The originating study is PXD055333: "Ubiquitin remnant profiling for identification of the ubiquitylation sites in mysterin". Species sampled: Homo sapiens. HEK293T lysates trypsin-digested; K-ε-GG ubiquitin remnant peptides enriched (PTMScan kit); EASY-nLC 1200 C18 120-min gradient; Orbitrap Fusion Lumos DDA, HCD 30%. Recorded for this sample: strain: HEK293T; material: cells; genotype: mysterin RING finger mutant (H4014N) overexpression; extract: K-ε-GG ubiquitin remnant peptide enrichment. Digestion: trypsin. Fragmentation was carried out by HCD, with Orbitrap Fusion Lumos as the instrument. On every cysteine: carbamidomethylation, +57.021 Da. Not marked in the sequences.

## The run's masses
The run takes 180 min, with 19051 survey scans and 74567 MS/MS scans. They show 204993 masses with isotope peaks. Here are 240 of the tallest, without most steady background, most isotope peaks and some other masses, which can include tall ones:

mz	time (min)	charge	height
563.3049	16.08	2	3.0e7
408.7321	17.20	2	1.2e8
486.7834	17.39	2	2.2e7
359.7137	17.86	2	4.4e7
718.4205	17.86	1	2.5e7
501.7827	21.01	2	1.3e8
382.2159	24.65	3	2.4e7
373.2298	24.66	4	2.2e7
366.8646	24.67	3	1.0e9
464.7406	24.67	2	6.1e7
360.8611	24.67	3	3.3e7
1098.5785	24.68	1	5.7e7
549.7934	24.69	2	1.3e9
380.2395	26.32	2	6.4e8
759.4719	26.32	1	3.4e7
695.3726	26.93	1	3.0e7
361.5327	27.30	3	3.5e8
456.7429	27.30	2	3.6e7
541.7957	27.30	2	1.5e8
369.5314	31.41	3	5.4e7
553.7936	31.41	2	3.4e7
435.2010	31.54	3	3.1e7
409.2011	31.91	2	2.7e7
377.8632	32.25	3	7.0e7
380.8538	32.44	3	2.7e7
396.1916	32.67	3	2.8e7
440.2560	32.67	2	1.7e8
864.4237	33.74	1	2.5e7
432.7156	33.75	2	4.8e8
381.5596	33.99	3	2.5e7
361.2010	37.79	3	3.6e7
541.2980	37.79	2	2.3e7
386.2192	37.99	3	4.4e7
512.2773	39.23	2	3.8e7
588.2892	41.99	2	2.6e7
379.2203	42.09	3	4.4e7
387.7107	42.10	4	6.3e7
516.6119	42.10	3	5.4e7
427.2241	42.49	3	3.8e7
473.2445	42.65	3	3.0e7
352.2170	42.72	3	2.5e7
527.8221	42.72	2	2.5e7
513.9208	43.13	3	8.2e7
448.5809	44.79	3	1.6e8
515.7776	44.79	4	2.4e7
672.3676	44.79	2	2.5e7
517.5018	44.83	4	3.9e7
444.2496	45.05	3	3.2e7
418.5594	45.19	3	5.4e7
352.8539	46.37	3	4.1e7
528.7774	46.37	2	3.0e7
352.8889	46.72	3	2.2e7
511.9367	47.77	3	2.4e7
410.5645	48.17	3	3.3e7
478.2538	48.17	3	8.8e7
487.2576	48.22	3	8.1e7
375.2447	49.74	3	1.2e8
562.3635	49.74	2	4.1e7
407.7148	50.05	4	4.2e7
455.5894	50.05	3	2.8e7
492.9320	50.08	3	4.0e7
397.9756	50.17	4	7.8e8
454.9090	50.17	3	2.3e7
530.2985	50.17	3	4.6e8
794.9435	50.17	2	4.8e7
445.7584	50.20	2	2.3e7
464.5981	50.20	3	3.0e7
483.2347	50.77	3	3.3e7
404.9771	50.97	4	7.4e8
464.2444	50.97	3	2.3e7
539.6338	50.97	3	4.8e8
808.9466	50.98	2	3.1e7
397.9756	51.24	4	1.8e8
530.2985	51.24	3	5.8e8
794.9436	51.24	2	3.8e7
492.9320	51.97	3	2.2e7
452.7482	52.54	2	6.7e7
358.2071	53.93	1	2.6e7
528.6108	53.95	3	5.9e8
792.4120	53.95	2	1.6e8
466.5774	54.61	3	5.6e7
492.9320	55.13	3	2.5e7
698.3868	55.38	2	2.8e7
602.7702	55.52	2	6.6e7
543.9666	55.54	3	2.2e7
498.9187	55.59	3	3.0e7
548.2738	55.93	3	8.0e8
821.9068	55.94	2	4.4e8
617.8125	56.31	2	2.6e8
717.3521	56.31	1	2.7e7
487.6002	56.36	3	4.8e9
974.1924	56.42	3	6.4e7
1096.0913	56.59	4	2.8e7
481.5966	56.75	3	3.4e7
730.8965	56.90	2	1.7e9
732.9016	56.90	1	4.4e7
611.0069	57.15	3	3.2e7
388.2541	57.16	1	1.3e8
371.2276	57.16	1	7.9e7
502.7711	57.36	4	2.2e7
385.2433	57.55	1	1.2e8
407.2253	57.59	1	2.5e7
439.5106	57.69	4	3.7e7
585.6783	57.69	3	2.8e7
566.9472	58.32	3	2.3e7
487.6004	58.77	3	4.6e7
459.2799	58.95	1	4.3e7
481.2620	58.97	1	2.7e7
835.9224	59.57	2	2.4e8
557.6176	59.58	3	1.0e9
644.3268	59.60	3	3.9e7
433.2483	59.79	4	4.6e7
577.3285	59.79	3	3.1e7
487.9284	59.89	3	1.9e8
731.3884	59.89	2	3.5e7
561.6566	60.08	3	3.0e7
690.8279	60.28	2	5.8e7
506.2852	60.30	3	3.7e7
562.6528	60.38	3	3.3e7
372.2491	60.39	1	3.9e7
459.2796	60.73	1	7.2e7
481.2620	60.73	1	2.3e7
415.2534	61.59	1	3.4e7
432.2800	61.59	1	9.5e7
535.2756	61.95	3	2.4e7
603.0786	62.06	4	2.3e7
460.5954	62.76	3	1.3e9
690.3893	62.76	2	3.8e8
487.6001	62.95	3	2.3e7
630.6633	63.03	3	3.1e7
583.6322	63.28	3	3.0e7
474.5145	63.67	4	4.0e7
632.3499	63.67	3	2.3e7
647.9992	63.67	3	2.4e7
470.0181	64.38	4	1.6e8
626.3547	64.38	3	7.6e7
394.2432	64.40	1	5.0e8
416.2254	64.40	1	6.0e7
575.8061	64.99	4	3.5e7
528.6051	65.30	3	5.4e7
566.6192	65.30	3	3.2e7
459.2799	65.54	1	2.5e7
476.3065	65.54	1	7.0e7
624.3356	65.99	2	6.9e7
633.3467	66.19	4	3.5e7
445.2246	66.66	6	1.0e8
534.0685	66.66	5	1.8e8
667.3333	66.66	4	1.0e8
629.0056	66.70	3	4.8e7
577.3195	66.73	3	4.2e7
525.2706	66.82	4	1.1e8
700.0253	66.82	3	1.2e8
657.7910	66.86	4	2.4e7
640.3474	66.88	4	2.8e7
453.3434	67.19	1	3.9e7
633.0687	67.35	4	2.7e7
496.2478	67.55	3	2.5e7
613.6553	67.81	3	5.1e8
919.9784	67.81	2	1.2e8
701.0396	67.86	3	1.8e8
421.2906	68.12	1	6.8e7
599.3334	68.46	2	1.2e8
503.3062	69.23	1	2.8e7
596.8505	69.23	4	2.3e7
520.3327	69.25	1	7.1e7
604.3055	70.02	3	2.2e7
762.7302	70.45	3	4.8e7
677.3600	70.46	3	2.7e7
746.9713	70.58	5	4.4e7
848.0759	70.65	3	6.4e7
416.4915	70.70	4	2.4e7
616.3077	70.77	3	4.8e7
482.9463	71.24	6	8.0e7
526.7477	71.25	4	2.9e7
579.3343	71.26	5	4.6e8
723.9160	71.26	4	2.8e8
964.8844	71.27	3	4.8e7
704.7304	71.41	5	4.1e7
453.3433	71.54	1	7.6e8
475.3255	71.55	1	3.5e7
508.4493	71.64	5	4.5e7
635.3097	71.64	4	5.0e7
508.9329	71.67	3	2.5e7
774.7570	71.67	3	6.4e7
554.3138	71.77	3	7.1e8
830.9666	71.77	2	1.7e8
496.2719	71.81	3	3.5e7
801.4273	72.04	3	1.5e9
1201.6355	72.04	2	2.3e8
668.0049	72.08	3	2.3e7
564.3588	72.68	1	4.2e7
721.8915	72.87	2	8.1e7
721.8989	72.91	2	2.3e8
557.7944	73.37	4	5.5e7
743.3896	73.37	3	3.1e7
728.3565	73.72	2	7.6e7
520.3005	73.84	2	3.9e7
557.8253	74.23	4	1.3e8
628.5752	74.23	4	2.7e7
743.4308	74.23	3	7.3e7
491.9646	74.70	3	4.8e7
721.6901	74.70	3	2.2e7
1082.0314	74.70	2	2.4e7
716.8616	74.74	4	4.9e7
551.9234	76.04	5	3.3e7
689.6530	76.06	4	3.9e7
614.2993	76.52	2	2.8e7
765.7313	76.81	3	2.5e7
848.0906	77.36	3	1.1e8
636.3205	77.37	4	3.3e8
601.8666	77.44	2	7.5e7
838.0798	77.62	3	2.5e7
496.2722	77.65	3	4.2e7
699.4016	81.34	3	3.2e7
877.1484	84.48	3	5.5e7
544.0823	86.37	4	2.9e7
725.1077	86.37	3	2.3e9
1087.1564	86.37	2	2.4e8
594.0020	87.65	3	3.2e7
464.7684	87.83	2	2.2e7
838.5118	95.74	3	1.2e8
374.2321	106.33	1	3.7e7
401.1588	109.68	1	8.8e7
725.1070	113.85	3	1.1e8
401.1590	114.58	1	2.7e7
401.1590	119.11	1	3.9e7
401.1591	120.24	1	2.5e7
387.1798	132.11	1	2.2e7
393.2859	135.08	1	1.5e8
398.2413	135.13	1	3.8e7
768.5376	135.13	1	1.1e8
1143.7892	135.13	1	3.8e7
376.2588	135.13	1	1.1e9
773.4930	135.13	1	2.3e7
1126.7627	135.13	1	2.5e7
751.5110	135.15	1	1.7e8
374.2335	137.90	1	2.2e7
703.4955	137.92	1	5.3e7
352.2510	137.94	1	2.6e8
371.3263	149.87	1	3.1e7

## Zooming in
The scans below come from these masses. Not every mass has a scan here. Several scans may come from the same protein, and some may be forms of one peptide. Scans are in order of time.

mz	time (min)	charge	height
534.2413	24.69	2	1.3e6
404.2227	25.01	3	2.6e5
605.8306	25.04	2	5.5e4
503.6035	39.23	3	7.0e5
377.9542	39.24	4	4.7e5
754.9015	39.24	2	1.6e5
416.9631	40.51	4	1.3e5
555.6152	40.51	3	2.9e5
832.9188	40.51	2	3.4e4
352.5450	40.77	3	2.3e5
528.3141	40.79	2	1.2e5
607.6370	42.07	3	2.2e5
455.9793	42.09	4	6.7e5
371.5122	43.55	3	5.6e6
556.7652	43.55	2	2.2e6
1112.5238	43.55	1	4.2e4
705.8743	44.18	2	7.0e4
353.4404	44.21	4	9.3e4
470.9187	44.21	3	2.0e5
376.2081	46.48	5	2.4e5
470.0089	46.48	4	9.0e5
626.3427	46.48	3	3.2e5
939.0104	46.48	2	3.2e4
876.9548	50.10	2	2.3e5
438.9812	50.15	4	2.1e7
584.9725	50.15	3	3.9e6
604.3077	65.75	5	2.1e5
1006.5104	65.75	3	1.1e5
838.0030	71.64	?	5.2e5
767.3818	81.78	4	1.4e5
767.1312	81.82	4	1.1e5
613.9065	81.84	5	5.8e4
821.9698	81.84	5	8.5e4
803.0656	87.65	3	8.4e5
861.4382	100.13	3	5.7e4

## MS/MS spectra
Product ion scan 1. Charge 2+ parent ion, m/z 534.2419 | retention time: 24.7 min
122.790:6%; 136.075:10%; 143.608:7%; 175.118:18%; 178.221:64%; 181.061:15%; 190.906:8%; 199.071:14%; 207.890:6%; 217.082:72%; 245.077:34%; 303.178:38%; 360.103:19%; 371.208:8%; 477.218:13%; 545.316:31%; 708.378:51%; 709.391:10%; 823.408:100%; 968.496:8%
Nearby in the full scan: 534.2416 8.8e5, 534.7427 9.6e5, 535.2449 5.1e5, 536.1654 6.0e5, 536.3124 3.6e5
Best hit: DEDYK(+114.04)QR [confident, 99%]
From: Heterogeneous nuclear ribonucleoprotein U (HNRNPU, Q00839)
Peaks accounted for: 136.08 is immonium Y; 175.12 is y1; 217.08 is a2; 245.08 is b2; 303.18 is y2; 360.10 is b3; 545.32 is y3; 708.38 is y4; 823.41 is y5

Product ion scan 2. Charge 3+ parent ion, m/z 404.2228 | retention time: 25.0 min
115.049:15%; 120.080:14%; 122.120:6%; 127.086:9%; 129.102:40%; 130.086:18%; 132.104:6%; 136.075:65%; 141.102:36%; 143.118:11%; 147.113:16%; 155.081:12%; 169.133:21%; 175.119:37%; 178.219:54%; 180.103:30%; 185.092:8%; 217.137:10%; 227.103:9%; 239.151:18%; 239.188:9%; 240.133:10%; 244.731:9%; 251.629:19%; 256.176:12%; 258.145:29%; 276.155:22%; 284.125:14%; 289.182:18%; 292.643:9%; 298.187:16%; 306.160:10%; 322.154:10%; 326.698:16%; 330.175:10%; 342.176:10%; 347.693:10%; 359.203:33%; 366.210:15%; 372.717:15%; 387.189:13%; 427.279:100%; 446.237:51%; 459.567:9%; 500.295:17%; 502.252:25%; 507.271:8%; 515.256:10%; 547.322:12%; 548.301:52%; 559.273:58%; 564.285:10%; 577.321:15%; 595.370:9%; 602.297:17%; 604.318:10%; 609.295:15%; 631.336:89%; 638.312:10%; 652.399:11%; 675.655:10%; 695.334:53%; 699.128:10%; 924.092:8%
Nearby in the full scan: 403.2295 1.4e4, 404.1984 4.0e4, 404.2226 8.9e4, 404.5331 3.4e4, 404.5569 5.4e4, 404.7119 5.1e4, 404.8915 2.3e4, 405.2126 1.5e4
Best hit: VRGPK(+114.04)GPEEK [confident, 99%]
From: Heterogeneous nuclear ribonucleoprotein U (HNRNPU, Q00839)
Peaks accounted for: 120.08 is b2-NH3++; 129.10 is y1-H2O; 130.09 is y1-NH3; 147.11 is y1; 239.15 is b2-NH3; 251.63 is y4++; 256.18 is b2; 258.15 is y2-H2O; 276.16 is y2; 284.13 is internal GPE; 326.70 is b5++; 387.19 is y3-H2O; 502.25 is y4; 559.27 is y5

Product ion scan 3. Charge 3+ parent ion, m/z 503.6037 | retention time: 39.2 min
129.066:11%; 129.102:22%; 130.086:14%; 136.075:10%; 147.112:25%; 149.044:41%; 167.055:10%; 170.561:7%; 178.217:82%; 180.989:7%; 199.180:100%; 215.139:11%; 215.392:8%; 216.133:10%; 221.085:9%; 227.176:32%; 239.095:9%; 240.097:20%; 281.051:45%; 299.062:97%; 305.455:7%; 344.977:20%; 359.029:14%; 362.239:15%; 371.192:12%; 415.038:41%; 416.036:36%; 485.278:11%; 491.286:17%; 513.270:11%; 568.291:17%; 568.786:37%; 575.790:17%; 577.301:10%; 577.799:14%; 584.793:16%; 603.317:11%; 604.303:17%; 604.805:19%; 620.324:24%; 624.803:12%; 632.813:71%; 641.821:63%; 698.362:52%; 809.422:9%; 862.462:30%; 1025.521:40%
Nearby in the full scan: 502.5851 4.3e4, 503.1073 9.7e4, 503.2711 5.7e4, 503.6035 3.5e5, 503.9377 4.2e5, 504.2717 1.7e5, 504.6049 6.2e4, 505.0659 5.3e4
Best hit: LLEQYK(+114.04)EESKK [confident, 99%]
From: Heterogeneous nuclear ribonucleoprotein U (HNRNPU, Q00839)
Peaks accounted for: 129.10 is y1-H2O; 130.09 is y1-NH3; 136.08 is immonium Y; 147.11 is y1; 199.18 is a2; 216.13 is internal SK; 227.18 is b2; 362.24 is y3; 371.19 is internal LEQ; 491.29 is y4; 513.27 is y7++; 568.29 is y8-H2O++; 568.79 is y8-NH3++; 577.30 is y8++; 577.80 is y8++ isotope; 620.32 is y5; 632.81 is y9-H2O++; 641.82 is y9++; 698.36 is y10++; 862.46 is y6; 1025.52 is y7

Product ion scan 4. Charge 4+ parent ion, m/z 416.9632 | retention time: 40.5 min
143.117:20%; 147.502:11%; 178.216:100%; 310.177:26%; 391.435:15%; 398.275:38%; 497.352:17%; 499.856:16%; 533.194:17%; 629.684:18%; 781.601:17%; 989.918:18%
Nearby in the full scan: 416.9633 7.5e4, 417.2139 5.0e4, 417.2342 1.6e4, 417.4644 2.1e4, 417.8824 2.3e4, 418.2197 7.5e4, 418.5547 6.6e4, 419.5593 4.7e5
Best hit: KAVVVCPK(+114.04)DEDYK [fairly confident, 85%]
From: Heterogeneous nuclear ribonucleoprotein U (HNRNPU, Q00839)
Peaks accounted for: 310.18 is y2; 398.28 is b4; 497.35 is b5

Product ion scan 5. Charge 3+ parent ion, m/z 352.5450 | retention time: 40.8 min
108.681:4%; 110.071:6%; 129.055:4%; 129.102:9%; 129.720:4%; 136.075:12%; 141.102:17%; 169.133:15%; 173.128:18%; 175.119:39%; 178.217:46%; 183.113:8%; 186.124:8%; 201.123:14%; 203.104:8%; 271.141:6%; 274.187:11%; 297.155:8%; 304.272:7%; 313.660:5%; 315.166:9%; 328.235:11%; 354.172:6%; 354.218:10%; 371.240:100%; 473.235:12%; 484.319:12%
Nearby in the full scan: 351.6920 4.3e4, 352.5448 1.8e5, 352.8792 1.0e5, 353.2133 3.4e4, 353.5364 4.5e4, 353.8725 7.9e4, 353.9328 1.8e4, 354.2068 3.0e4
Best hit: VTEK(+114.04)IPVR [confident, 99%]
From: Heterogeneous nuclear ribonucleoprotein U (HNRNPU, Q00839)
Peaks accounted for: 173.13 is a2; 175.12 is y1; 183.11 is b2-H2O; 186.12 is y3++; 201.12 is b2; 274.19 is y2; 354.22 is y3-NH3; 371.24 is y3; 473.24 is internal TEK(+114.04); 484.32 is y4

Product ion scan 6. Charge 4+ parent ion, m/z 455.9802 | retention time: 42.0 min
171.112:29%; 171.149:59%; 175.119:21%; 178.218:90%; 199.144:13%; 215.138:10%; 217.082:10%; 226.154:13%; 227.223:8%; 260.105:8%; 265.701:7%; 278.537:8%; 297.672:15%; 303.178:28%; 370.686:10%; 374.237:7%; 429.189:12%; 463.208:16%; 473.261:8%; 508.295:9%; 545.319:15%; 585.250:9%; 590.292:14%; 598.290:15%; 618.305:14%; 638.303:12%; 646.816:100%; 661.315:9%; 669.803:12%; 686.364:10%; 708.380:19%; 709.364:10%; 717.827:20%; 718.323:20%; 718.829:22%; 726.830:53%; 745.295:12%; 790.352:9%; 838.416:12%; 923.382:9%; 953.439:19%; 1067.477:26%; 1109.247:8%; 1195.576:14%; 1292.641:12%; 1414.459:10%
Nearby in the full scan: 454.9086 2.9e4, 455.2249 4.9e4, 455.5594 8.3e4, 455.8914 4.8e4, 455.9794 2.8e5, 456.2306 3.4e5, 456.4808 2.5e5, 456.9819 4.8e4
Relative to scan 1, this peptide measures about 753.42 Da heavier. Shared peaks include that scan's y1, y2, y3 and y4.
Best hit: AVVVCPKDEDYK(+114.04)QR [tentative, 55%] / AVVVCPK(+114.04)DEDYKQR [tentative, 40%]
The peaks do not settle the modification site.
From: Heterogeneous nuclear ribonucleoprotein U (HNRNPU, Q00839)
Peaks accounted for, taking the likeliest candidate: 171.11 is b2; 171.15 is internal VV-CO; 175.12 is y1; 199.14 is internal VV; 226.15 is internal PK; 260.11 is internal VC; 303.18 is y2; 545.32 is y3; 585.25 is internal PKDED; 598.29 is y8++; 638.30 is y9-NH3++; 646.82 is y9++; 708.38 is y4; 717.83 is y10-H2O++; 718.32 is y10-NH3++; 718.83 is y10-NH3++ isotope; 726.83 is y10++; 1067.48 is y7; 1195.58 is y8; 1292.64 is y9

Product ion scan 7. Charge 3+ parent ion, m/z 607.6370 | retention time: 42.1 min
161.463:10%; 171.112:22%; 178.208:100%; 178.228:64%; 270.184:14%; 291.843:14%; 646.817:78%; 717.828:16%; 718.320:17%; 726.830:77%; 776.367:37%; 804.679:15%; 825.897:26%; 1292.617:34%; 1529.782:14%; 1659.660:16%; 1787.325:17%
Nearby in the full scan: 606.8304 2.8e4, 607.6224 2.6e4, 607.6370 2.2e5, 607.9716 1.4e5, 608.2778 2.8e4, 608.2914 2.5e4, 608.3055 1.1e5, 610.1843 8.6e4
Best hit: AVVVCPK(+114.04)DEDYKQR [tentative, 60%] / AVVVCPKDEDYK(+114.04)QR [doubtful, 30%]
The peaks do not settle the modification site.
From: Heterogeneous nuclear ribonucleoprotein U (HNRNPU, Q00839)
Peaks accounted for, taking the likeliest candidate: 171.11 is b2; 270.18 is b3; 646.82 is y9++; 717.83 is y10-H2O++; 718.32 is y10-NH3++; 726.83 is y10++; 776.37 is y11++; 825.90 is y12++; 1292.62 is y9

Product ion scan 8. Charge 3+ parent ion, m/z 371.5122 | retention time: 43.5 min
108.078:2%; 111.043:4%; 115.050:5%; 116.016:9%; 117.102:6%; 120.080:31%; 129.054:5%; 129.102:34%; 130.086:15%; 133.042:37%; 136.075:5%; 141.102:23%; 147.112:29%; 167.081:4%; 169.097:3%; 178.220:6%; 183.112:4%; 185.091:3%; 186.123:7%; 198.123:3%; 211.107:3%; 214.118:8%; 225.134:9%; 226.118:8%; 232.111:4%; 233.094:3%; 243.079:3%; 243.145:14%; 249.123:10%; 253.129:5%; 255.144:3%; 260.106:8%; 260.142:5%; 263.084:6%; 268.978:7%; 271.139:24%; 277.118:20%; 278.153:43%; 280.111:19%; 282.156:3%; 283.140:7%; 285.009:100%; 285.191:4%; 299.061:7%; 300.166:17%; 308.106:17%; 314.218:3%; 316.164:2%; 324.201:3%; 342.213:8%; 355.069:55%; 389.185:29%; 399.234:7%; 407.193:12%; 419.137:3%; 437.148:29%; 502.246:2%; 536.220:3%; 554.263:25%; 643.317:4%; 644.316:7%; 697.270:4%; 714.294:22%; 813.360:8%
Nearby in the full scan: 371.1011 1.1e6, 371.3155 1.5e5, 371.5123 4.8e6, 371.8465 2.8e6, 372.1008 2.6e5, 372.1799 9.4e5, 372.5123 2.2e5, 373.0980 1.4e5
Best hit: GK(+114.04)VCFEMK [confident, 99%]
From: Heterogeneous nuclear ribonucleoprotein U (HNRNPU, Q00839)
Peaks accounted for: 120.08 is immonium F; 129.10 is y1-H2O; 130.09 is y1-NH3; 133.04 is immonium C(cam); 147.11 is y1; 260.14 is y2-H2O; 278.15 is y2; 282.16 is b2-H2O; 283.14 is b2-NH3; 300.17 is b2; 389.19 is y3-H2O; 399.23 is b3; 407.19 is y3; 419.14 is internal CFE-H2O; 437.15 is internal CFE; 502.25 is internal K(+114.04)VC; 536.22 is internal VCFE; 554.26 is y4; 697.27 is y5-NH3; 714.29 is y5; 813.36 is y6

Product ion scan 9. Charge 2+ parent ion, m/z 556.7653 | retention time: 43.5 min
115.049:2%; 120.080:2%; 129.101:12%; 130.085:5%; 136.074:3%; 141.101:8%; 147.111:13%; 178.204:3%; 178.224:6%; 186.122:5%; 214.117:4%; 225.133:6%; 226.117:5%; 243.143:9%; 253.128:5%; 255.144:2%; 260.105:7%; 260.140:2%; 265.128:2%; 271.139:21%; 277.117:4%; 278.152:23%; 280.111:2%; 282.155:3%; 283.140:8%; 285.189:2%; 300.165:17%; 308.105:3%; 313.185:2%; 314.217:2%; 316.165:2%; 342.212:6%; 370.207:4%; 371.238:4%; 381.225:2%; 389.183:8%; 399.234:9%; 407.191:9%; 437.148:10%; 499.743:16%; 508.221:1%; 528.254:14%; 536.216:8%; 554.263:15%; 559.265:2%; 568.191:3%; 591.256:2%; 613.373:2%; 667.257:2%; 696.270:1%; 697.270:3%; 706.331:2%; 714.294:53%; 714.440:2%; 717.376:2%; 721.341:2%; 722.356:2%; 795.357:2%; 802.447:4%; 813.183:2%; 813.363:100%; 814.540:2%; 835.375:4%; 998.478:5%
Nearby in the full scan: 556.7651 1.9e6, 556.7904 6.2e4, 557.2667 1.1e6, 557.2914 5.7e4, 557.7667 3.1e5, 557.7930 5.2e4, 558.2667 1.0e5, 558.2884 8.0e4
Same neutral mass as scan 8, at another charge and at about the same time. Recurring here: scan 8's b2, b3, y1, y2, y3, y4, y5 and y6.
Best hit: GK(+114.04)VCFEMK [confident, 99%]
From: Heterogeneous nuclear ribonucleoprotein U (HNRNPU, Q00839)
Peaks accounted for: 120.08 is immonium F; 129.10 is y1-H2O; 130.09 is y1-NH3; 147.11 is y1; 260.11 is internal VC; 260.14 is y2-H2O; 277.12 is internal FE; 278.15 is y2; 280.11 is internal CF-CO; 282.16 is b2-H2O; 283.14 is b2-NH3; 300.17 is b2; 308.11 is internal CF; 314.22 is internal K(+114.04)V-CO; 342.21 is internal K(+114.04)V; 371.24 is a3; 381.23 is b3-H2O; 389.18 is y3-H2O; 399.23 is b3; 407.19 is y3; 437.15 is internal CFE; 528.25 is y7++; 536.22 is internal VCFE; 554.26 is y4; 559.27 is b4; 568.19 is internal CFEM; 697.27 is y5-NH3; 706.33 is b5; 714.29 is y5; 795.36 is y6-H2O; 813.36 is y6; 835.38 is b6

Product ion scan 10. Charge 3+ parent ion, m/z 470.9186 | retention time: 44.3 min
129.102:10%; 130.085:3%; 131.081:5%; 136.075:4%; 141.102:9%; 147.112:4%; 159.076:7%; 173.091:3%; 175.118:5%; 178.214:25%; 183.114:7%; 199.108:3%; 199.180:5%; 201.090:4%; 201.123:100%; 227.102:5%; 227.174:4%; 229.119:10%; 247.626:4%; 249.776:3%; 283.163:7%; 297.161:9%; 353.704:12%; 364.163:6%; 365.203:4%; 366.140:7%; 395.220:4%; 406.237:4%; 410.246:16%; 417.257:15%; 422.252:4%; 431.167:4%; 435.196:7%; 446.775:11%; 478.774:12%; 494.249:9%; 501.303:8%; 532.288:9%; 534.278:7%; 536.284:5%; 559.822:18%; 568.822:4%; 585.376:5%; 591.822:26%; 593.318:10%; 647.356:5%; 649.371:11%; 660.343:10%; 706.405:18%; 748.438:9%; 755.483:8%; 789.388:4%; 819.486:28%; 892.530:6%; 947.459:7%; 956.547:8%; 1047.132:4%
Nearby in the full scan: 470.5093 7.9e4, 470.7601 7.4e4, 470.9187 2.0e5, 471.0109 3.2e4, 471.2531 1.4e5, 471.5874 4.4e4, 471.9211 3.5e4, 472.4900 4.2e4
Best hit: DLPEHAVLK(+114.04)M(+15.99)K [fairly confident, 95%]
From: Heterogeneous nuclear ribonucleoprotein U (HNRNPU, Q00839)
Peaks accounted for: 129.10 is y1-H2O; 130.09 is y1-NH3; 147.11 is y1; 199.11 is internal PE-CO; 201.12 is a2; 227.10 is internal PE; 229.12 is b2; 364.16 is internal PEH; 410.25 is y6++; 446.78 is y7-CH4SO++; 478.77 is y7++; 534.28 is y8-H2O++; 536.28 is y3; 559.82 is y9-CH4SO++; 585.38 is y4-CH4SO; 591.82 is y9++; 647.36 is internal PEHAVL; 649.37 is y4; 748.44 is y5; 755.48 is y6-CH4SO; 819.49 is y6; 956.55 is y7

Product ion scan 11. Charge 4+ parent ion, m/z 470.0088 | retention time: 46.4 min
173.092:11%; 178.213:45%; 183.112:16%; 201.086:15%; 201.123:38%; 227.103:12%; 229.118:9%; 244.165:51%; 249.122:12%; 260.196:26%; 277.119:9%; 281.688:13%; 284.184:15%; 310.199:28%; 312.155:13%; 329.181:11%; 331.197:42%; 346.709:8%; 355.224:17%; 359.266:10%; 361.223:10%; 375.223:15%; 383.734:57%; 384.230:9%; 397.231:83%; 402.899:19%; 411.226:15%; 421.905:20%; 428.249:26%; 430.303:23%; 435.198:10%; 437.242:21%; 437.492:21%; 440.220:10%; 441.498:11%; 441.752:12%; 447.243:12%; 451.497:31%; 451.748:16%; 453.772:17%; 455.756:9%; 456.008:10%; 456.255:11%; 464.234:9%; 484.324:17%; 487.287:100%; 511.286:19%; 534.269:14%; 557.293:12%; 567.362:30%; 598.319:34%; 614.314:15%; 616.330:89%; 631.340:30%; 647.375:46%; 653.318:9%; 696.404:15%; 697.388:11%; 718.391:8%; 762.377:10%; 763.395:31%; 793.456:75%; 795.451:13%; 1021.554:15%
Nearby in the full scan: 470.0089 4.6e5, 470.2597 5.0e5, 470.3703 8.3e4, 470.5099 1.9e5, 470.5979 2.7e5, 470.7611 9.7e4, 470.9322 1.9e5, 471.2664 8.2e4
Best hit: KAEVEGK(+114.04)DLPEHAVLK [confident, 99%]
From: Heterogeneous nuclear ribonucleoprotein U (HNRNPU, Q00839)
Peaks accounted for: 183.11 is b2-NH3; 260.20 is y2; 284.18 is y5++; 312.16 is b3-NH3; 329.18 is b3; 359.27 is y3; 397.23 is y7++; 411.23 is b4-NH3; 421.91 is y10+++; 428.25 is b4; 430.30 is y4; 435.20 is internal PEHA; 453.77 is y8++; 511.29 is y9++; 534.27 is b9-NH3++; 557.29 is b5; 567.36 is y5; 614.31 is b6; 696.40 is y6; 793.46 is y7; 1021.55 is y9

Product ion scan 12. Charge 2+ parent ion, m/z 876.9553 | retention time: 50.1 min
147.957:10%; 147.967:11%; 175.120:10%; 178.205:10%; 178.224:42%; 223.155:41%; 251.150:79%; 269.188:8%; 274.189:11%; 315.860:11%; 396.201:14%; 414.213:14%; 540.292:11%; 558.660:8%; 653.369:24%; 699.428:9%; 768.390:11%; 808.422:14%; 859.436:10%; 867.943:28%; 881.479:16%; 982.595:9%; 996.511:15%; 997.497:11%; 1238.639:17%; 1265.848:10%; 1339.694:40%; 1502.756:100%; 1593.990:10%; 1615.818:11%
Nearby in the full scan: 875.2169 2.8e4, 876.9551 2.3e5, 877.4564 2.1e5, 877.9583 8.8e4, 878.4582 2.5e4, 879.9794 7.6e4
Best hit: HLYTK(+114.04)DIDIHEVR [confident, 99%]
From: Heterogeneous nuclear ribonucleoprotein U (HNRNPU, Q00839)
Peaks accounted for: 175.12 is y1; 223.16 is a2; 251.15 is b2; 274.19 is y2; 396.20 is b3-H2O; 414.21 is b3; 540.29 is y4; 653.37 is y5; 768.39 is y6; 808.42 is y12++; 867.94 is precursor-H2O++; 881.48 is y7; 996.51 is y8; 1238.64 is y9; 1339.69 is y10; 1502.76 is y11; 1615.82 is y12

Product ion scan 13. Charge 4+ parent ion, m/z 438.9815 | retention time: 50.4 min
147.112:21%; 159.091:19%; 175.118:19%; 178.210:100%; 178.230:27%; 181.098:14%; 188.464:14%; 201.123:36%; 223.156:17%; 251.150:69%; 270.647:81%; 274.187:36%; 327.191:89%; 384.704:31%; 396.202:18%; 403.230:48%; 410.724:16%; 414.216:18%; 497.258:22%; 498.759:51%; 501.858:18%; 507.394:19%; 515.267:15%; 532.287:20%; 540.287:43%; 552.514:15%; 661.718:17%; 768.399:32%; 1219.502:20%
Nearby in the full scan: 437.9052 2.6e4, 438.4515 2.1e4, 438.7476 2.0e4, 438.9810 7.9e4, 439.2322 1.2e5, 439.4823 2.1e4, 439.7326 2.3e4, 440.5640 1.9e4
The same neutral mass as scan 12, in a different charge state and at about the same time. Shared peaks include that scan's b2, b3, y1, y2, y4 and y6.
Best hit: HLYTK(+114.04)DIDIHEVR [confident, 99%]
From: Heterogeneous nuclear ribonucleoprotein U (HNRNPU, Q00839)
Peaks accounted for: 175.12 is y1; 223.16 is a2; 251.15 is b2; 270.65 is y4++; 274.19 is y2; 327.19 is y5++; 384.70 is y6++; 396.20 is b3-H2O; 403.23 is y3; 414.22 is b3; 498.76 is y8++; 515.27 is b4; 540.29 is y4; 768.40 is y6

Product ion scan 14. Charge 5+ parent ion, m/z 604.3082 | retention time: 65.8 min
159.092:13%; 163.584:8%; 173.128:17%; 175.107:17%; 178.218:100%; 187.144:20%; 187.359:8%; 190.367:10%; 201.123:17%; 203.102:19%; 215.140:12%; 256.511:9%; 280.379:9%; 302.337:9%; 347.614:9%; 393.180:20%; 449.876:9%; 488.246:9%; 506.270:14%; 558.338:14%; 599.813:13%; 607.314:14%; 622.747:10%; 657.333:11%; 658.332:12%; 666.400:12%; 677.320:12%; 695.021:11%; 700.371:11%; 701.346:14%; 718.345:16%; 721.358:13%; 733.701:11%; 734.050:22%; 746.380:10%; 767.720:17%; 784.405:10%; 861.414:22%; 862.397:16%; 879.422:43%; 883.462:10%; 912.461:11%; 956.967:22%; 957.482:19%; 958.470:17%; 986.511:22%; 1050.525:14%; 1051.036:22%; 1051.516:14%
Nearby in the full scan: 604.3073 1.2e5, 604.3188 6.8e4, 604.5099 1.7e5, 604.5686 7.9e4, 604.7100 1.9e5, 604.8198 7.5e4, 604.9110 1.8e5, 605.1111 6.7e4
Best hit: TTWVTK(+114.04)HAAENPGKYNILGTNTIMDK [leaning, 75%] / TTWVTKHAAENPGK(+114.04)YNILGTNTIMDK [doubtful, 15%]
The peaks do not settle the modification site.
From: Heterogeneous nuclear ribonucleoprotein U (HNRNPU, Q00839)
Peaks accounted for, taking the likeliest candidate: 159.09 is immonium W; 175.11 is a2; 203.10 is b2; 393.18 is y3; 488.25 is b4; 506.27 is y4; 607.31 is y5; 677.32 is b11++; 721.36 is y6; 784.41 is y14++; 861.41 is y8-H2O; 862.40 is y8-NH3; 879.42 is y8; 956.97 is b16++

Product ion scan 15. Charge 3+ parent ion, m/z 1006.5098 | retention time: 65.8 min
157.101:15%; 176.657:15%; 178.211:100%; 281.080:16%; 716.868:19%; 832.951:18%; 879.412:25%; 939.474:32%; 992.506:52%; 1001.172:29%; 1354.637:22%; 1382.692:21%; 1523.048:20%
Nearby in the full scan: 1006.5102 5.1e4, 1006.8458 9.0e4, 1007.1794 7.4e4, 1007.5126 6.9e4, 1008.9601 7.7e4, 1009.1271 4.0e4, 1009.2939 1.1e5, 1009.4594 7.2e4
Best hit: TTWVTK(+114.04)HAAENPGKYNILGTNTIMDK [tentative, 45%] / TTWVTKHAAENPGK(+114.04)YNILGTNTIMDK [doubtful, 15%]
The peaks do not settle the modification site.
From: Heterogeneous nuclear ribonucleoprotein U (HNRNPU, Q00839), if the peptide is right
Peaks accounted for, taking the likeliest candidate: 832.95 is y15++; 879.41 is y8; 992.51 is y9; 1382.69 is y12

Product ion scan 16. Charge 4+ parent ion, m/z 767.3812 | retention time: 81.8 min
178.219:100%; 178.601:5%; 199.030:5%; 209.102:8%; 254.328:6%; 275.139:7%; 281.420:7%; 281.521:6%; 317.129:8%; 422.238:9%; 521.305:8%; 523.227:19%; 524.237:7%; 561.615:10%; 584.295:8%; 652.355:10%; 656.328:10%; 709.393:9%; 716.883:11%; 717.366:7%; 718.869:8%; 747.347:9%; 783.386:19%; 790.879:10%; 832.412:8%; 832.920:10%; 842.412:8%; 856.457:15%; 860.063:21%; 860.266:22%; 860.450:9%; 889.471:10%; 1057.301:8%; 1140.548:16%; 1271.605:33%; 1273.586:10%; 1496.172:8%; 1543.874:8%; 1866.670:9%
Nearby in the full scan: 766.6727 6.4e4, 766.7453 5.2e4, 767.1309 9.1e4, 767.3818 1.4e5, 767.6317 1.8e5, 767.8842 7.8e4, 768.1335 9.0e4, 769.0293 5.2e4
Best hit: HAAENPGKYNILGTNTIMDK(+114.04)MMVAGFK at M+1 [fairly confident, 90%]
From: Heterogeneous nuclear ribonucleoprotein U (HNRNPU, Q00839)
Peaks accounted for: 209.10 is b2; 422.24 is y4; 521.31 is y5; 523.23 is b5; 783.39 is y7; 832.41 is b16-H2O++; 832.92 is b16-H2O++ isotope; 1140.55 is y9

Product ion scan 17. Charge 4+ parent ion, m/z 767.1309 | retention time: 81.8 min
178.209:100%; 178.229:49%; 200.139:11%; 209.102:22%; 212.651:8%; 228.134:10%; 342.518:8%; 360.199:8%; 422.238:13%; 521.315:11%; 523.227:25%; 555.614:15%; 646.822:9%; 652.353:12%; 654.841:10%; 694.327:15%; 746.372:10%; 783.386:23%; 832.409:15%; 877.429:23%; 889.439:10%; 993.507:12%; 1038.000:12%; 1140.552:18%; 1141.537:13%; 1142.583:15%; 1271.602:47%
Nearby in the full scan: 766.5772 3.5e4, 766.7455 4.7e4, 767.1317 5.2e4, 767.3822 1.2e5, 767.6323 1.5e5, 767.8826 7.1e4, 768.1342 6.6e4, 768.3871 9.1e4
Best hit: HAAENPGKYNILGTNTIMDK(+114.04)MMVAGFK [fairly confident, 90%]
From: Heterogeneous nuclear ribonucleoprotein U (HNRNPU, Q00839)
Peaks accounted for: 200.14 is internal NI-CO; 209.10 is b2; 228.13 is internal NI; 342.52 is y8+++; 422.24 is y4; 521.32 is y5; 523.23 is b5; 652.35 is y6; 654.84 is b12++; 783.39 is y7; 832.41 is b16-H2O++; 889.44 is b17-NH3++; 1140.55 is y9; 1271.60 is y10

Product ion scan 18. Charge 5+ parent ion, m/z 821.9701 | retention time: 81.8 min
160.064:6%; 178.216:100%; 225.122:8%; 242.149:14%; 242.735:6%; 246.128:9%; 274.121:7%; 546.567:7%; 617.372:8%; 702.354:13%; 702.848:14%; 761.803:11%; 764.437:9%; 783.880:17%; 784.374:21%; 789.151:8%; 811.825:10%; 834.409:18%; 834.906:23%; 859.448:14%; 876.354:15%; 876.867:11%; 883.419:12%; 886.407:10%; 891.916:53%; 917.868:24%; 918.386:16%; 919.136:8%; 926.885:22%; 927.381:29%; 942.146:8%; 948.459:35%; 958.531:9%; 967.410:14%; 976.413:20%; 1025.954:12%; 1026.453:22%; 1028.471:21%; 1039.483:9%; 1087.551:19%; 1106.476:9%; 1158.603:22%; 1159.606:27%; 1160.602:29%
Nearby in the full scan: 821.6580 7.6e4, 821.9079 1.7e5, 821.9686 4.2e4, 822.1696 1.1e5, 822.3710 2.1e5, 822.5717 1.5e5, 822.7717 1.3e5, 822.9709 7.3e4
Best hit: SPQPPVEEEDEHFDDTVVCLDTYNCDLHFK(+114.04)ISR [fairly confident, 90%]
From: Heterogeneous nuclear ribonucleoprotein U (HNRNPU, Q00839)
Peaks accounted for: 617.37 is y4; 702.35 is y10++; 764.44 is y5; 783.88 is y11++; 784.37 is y11++ isotope; 834.41 is y12++; 834.91 is y12++ isotope; 876.35 is b15++; 883.42 is y13-NH3++; 891.92 is y13++; 917.87 is b16-H2O++; 926.89 is b16++; 927.38 is b16++ isotope; 948.46 is y14++; 967.41 is b17-H2O++; 976.41 is b17++; 1025.95 is b18++; 1026.45 is b18++ isotope; 1028.47 is y15++

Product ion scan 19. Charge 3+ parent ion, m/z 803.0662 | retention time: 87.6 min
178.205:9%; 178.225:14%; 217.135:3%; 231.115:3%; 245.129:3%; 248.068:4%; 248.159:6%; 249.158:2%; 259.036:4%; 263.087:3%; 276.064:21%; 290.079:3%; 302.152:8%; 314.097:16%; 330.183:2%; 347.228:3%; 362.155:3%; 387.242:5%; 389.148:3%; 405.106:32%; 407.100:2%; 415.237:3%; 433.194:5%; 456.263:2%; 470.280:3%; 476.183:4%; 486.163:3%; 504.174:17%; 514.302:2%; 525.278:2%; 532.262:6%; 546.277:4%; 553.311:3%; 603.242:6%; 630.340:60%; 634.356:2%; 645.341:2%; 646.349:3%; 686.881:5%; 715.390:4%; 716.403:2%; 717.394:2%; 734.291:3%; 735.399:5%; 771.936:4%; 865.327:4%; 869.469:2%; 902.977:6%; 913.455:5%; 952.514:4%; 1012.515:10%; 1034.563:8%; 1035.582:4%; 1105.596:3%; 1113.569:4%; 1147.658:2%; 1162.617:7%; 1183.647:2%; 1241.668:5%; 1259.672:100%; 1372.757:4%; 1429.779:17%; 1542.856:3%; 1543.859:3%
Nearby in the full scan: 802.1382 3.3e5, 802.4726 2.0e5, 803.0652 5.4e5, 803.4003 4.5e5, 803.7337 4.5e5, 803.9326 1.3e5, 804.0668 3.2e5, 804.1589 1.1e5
Best hit: DCEVVMMIGLPGAGK(+114.04)TTWVTK [confident, 99%]
From: Heterogeneous nuclear ribonucleoprotein U (HNRNPU, Q00839)
Peaks accounted for: 217.14 is internal MI-CO; 231.12 is internal VM; 245.13 is internal MI; 248.07 is a2; 248.16 is y2; 263.09 is internal MM; 276.06 is b2; 290.08 is internal CE; 302.15 is internal MIG; 330.18 is internal VVM; 347.23 is y3; 362.16 is internal VMM; 389.15 is internal CEV; 405.11 is b3; 415.24 is internal MIGL; 433.19 is internal MMIG; 476.18 is a4; 486.16 is b4-H2O; 504.17 is b4; 525.28 is internal PGAGK(+114.04); 553.31 is y9++; 603.24 is b5; 630.34 is y11++; 634.36 is y5; 686.88 is y12++; 715.39 is y13++; 717.39 is y6-H2O; 734.29 is b6; 735.40 is y6; 771.94 is y14++; 865.33 is b7; 902.98 is y16++; 952.51 is y17++; 1034.56 is y8; 1105.60 is y9; 1162.62 is y10; 1241.67 is y11-H2O; 1259.67 is y11; 1372.76 is y12; 1429.78 is y13; 1542.86 is y14; 1543.86 is y14 isotope

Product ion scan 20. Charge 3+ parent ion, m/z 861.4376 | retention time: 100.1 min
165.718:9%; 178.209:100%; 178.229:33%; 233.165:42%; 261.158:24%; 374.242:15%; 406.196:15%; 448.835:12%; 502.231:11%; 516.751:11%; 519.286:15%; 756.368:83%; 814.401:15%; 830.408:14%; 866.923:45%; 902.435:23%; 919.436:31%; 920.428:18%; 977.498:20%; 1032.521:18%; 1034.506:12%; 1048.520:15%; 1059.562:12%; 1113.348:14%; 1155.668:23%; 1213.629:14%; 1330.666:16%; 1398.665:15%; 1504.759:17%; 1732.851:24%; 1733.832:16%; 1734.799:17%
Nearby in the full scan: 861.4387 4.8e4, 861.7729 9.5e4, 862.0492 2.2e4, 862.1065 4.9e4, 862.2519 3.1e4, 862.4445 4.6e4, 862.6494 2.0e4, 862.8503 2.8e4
Best hit: FLLEYIAPMTEK(+114.04)LYPGYYTR [fairly confident, 90%]
From: Procollagen-lysine,2-oxoglutarate 5-dioxygenase 1 (PLOD1, Q02809)
Peaks accounted for: 233.17 is a2; 261.16 is b2; 374.24 is b3; 406.20 is internal LEY; 516.75 is y8++; 519.29 is internal LLEY; 756.37 is y6; 866.92 is y13++; 902.44 is y14++; 919.44 is y7; 1032.52 is y8; 1504.76 is y11; 1732.85 is y13

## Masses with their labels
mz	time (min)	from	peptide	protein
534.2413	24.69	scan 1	DEDYK(+114.04)QR	HNRNPU
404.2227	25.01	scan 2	VRGPK(+114.04)GPEEK	HNRNPU
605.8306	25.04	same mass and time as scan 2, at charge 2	VRGPK(+114.04)GPEEK	HNRNPU
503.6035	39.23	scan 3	LLEQYK(+114.04)EESKK	HNRNPU
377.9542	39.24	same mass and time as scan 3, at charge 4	LLEQYK(+114.04)EESKK	HNRNPU
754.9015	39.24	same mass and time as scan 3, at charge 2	LLEQYK(+114.04)EESKK	HNRNPU
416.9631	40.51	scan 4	KAVVVCPK(+114.04)DEDYK	HNRNPU
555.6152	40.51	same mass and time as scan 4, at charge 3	KAVVVCPK(+114.04)DEDYK	HNRNPU
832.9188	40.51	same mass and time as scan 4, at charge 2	KAVVVCPK(+114.04)DEDYK	HNRNPU
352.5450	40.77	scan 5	VTEK(+114.04)IPVR	HNRNPU
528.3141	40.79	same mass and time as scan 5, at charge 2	VTEK(+114.04)IPVR	HNRNPU
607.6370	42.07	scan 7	AVVVCPK(+114.04)DEDYKQR (site uncertain)	HNRNPU
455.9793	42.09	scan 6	AVVVCPKDEDYK(+114.04)QR (site uncertain)	HNRNPU
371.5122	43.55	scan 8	GK(+114.04)VCFEMK	HNRNPU
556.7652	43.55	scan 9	GK(+114.04)VCFEMK	HNRNPU
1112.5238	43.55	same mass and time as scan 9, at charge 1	GK(+114.04)VCFEMK	HNRNPU
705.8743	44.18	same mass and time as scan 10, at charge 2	DLPEHAVLK(+114.04)M(+15.99)K	HNRNPU
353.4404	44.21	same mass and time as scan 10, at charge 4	DLPEHAVLK(+114.04)M(+15.99)K	HNRNPU
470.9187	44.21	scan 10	DLPEHAVLK(+114.04)M(+15.99)K	HNRNPU
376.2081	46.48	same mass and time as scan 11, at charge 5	KAEVEGK(+114.04)DLPEHAVLK	HNRNPU
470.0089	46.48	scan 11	KAEVEGK(+114.04)DLPEHAVLK	HNRNPU
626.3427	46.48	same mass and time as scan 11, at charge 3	KAEVEGK(+114.04)DLPEHAVLK	HNRNPU
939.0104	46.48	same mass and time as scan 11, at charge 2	KAEVEGK(+114.04)DLPEHAVLK	HNRNPU
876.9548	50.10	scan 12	HLYTK(+114.04)DIDIHEVR	HNRNPU
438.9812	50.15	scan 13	HLYTK(+114.04)DIDIHEVR	HNRNPU
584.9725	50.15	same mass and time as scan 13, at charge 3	HLYTK(+114.04)DIDIHEVR	HNRNPU
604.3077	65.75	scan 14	TTWVTK(+114.04)HAAENPGKYNILGTNTIMDK (site uncertain)	HNRNPU
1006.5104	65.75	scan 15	TTWVTK(+114.04)HAAENPGKYNILGTNTIMDK (only a guess)	HNRNPU, if the peptide is right
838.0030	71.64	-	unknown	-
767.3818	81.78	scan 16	HAAENPGKYNILGTNTIMDK(+114.04)MMVAGFK at M+1	HNRNPU
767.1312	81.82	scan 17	HAAENPGKYNILGTNTIMDK(+114.04)MMVAGFK	HNRNPU
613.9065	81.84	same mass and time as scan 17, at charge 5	HAAENPGKYNILGTNTIMDK(+114.04)MMVAGFK	HNRNPU
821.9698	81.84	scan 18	SPQPPVEEEDEHFDDTVVCLDTYNCDLHFK(+114.04)ISR	HNRNPU
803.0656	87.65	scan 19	DCEVVMMIGLPGAGK(+114.04)TTWVTK	HNRNPU
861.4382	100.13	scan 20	FLLEYIAPMTEK(+114.04)LYPGYYTR	PLOD1

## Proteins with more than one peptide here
- Scans 1, 2, 3, 4, 5, 6, 7, 8, 9, 10, 11, 12, 13, 14, 16, 17, 18 and 19: 14 peptides of Heterogeneous nuclear ribonucleoprotein U (HNRNPU, Q00839). These scans cover residues 271-303, 332-360, 485-494, 496-543, 602-616, 620-637 and 665-675 of its 825 residues. Scan 15 may belong here too.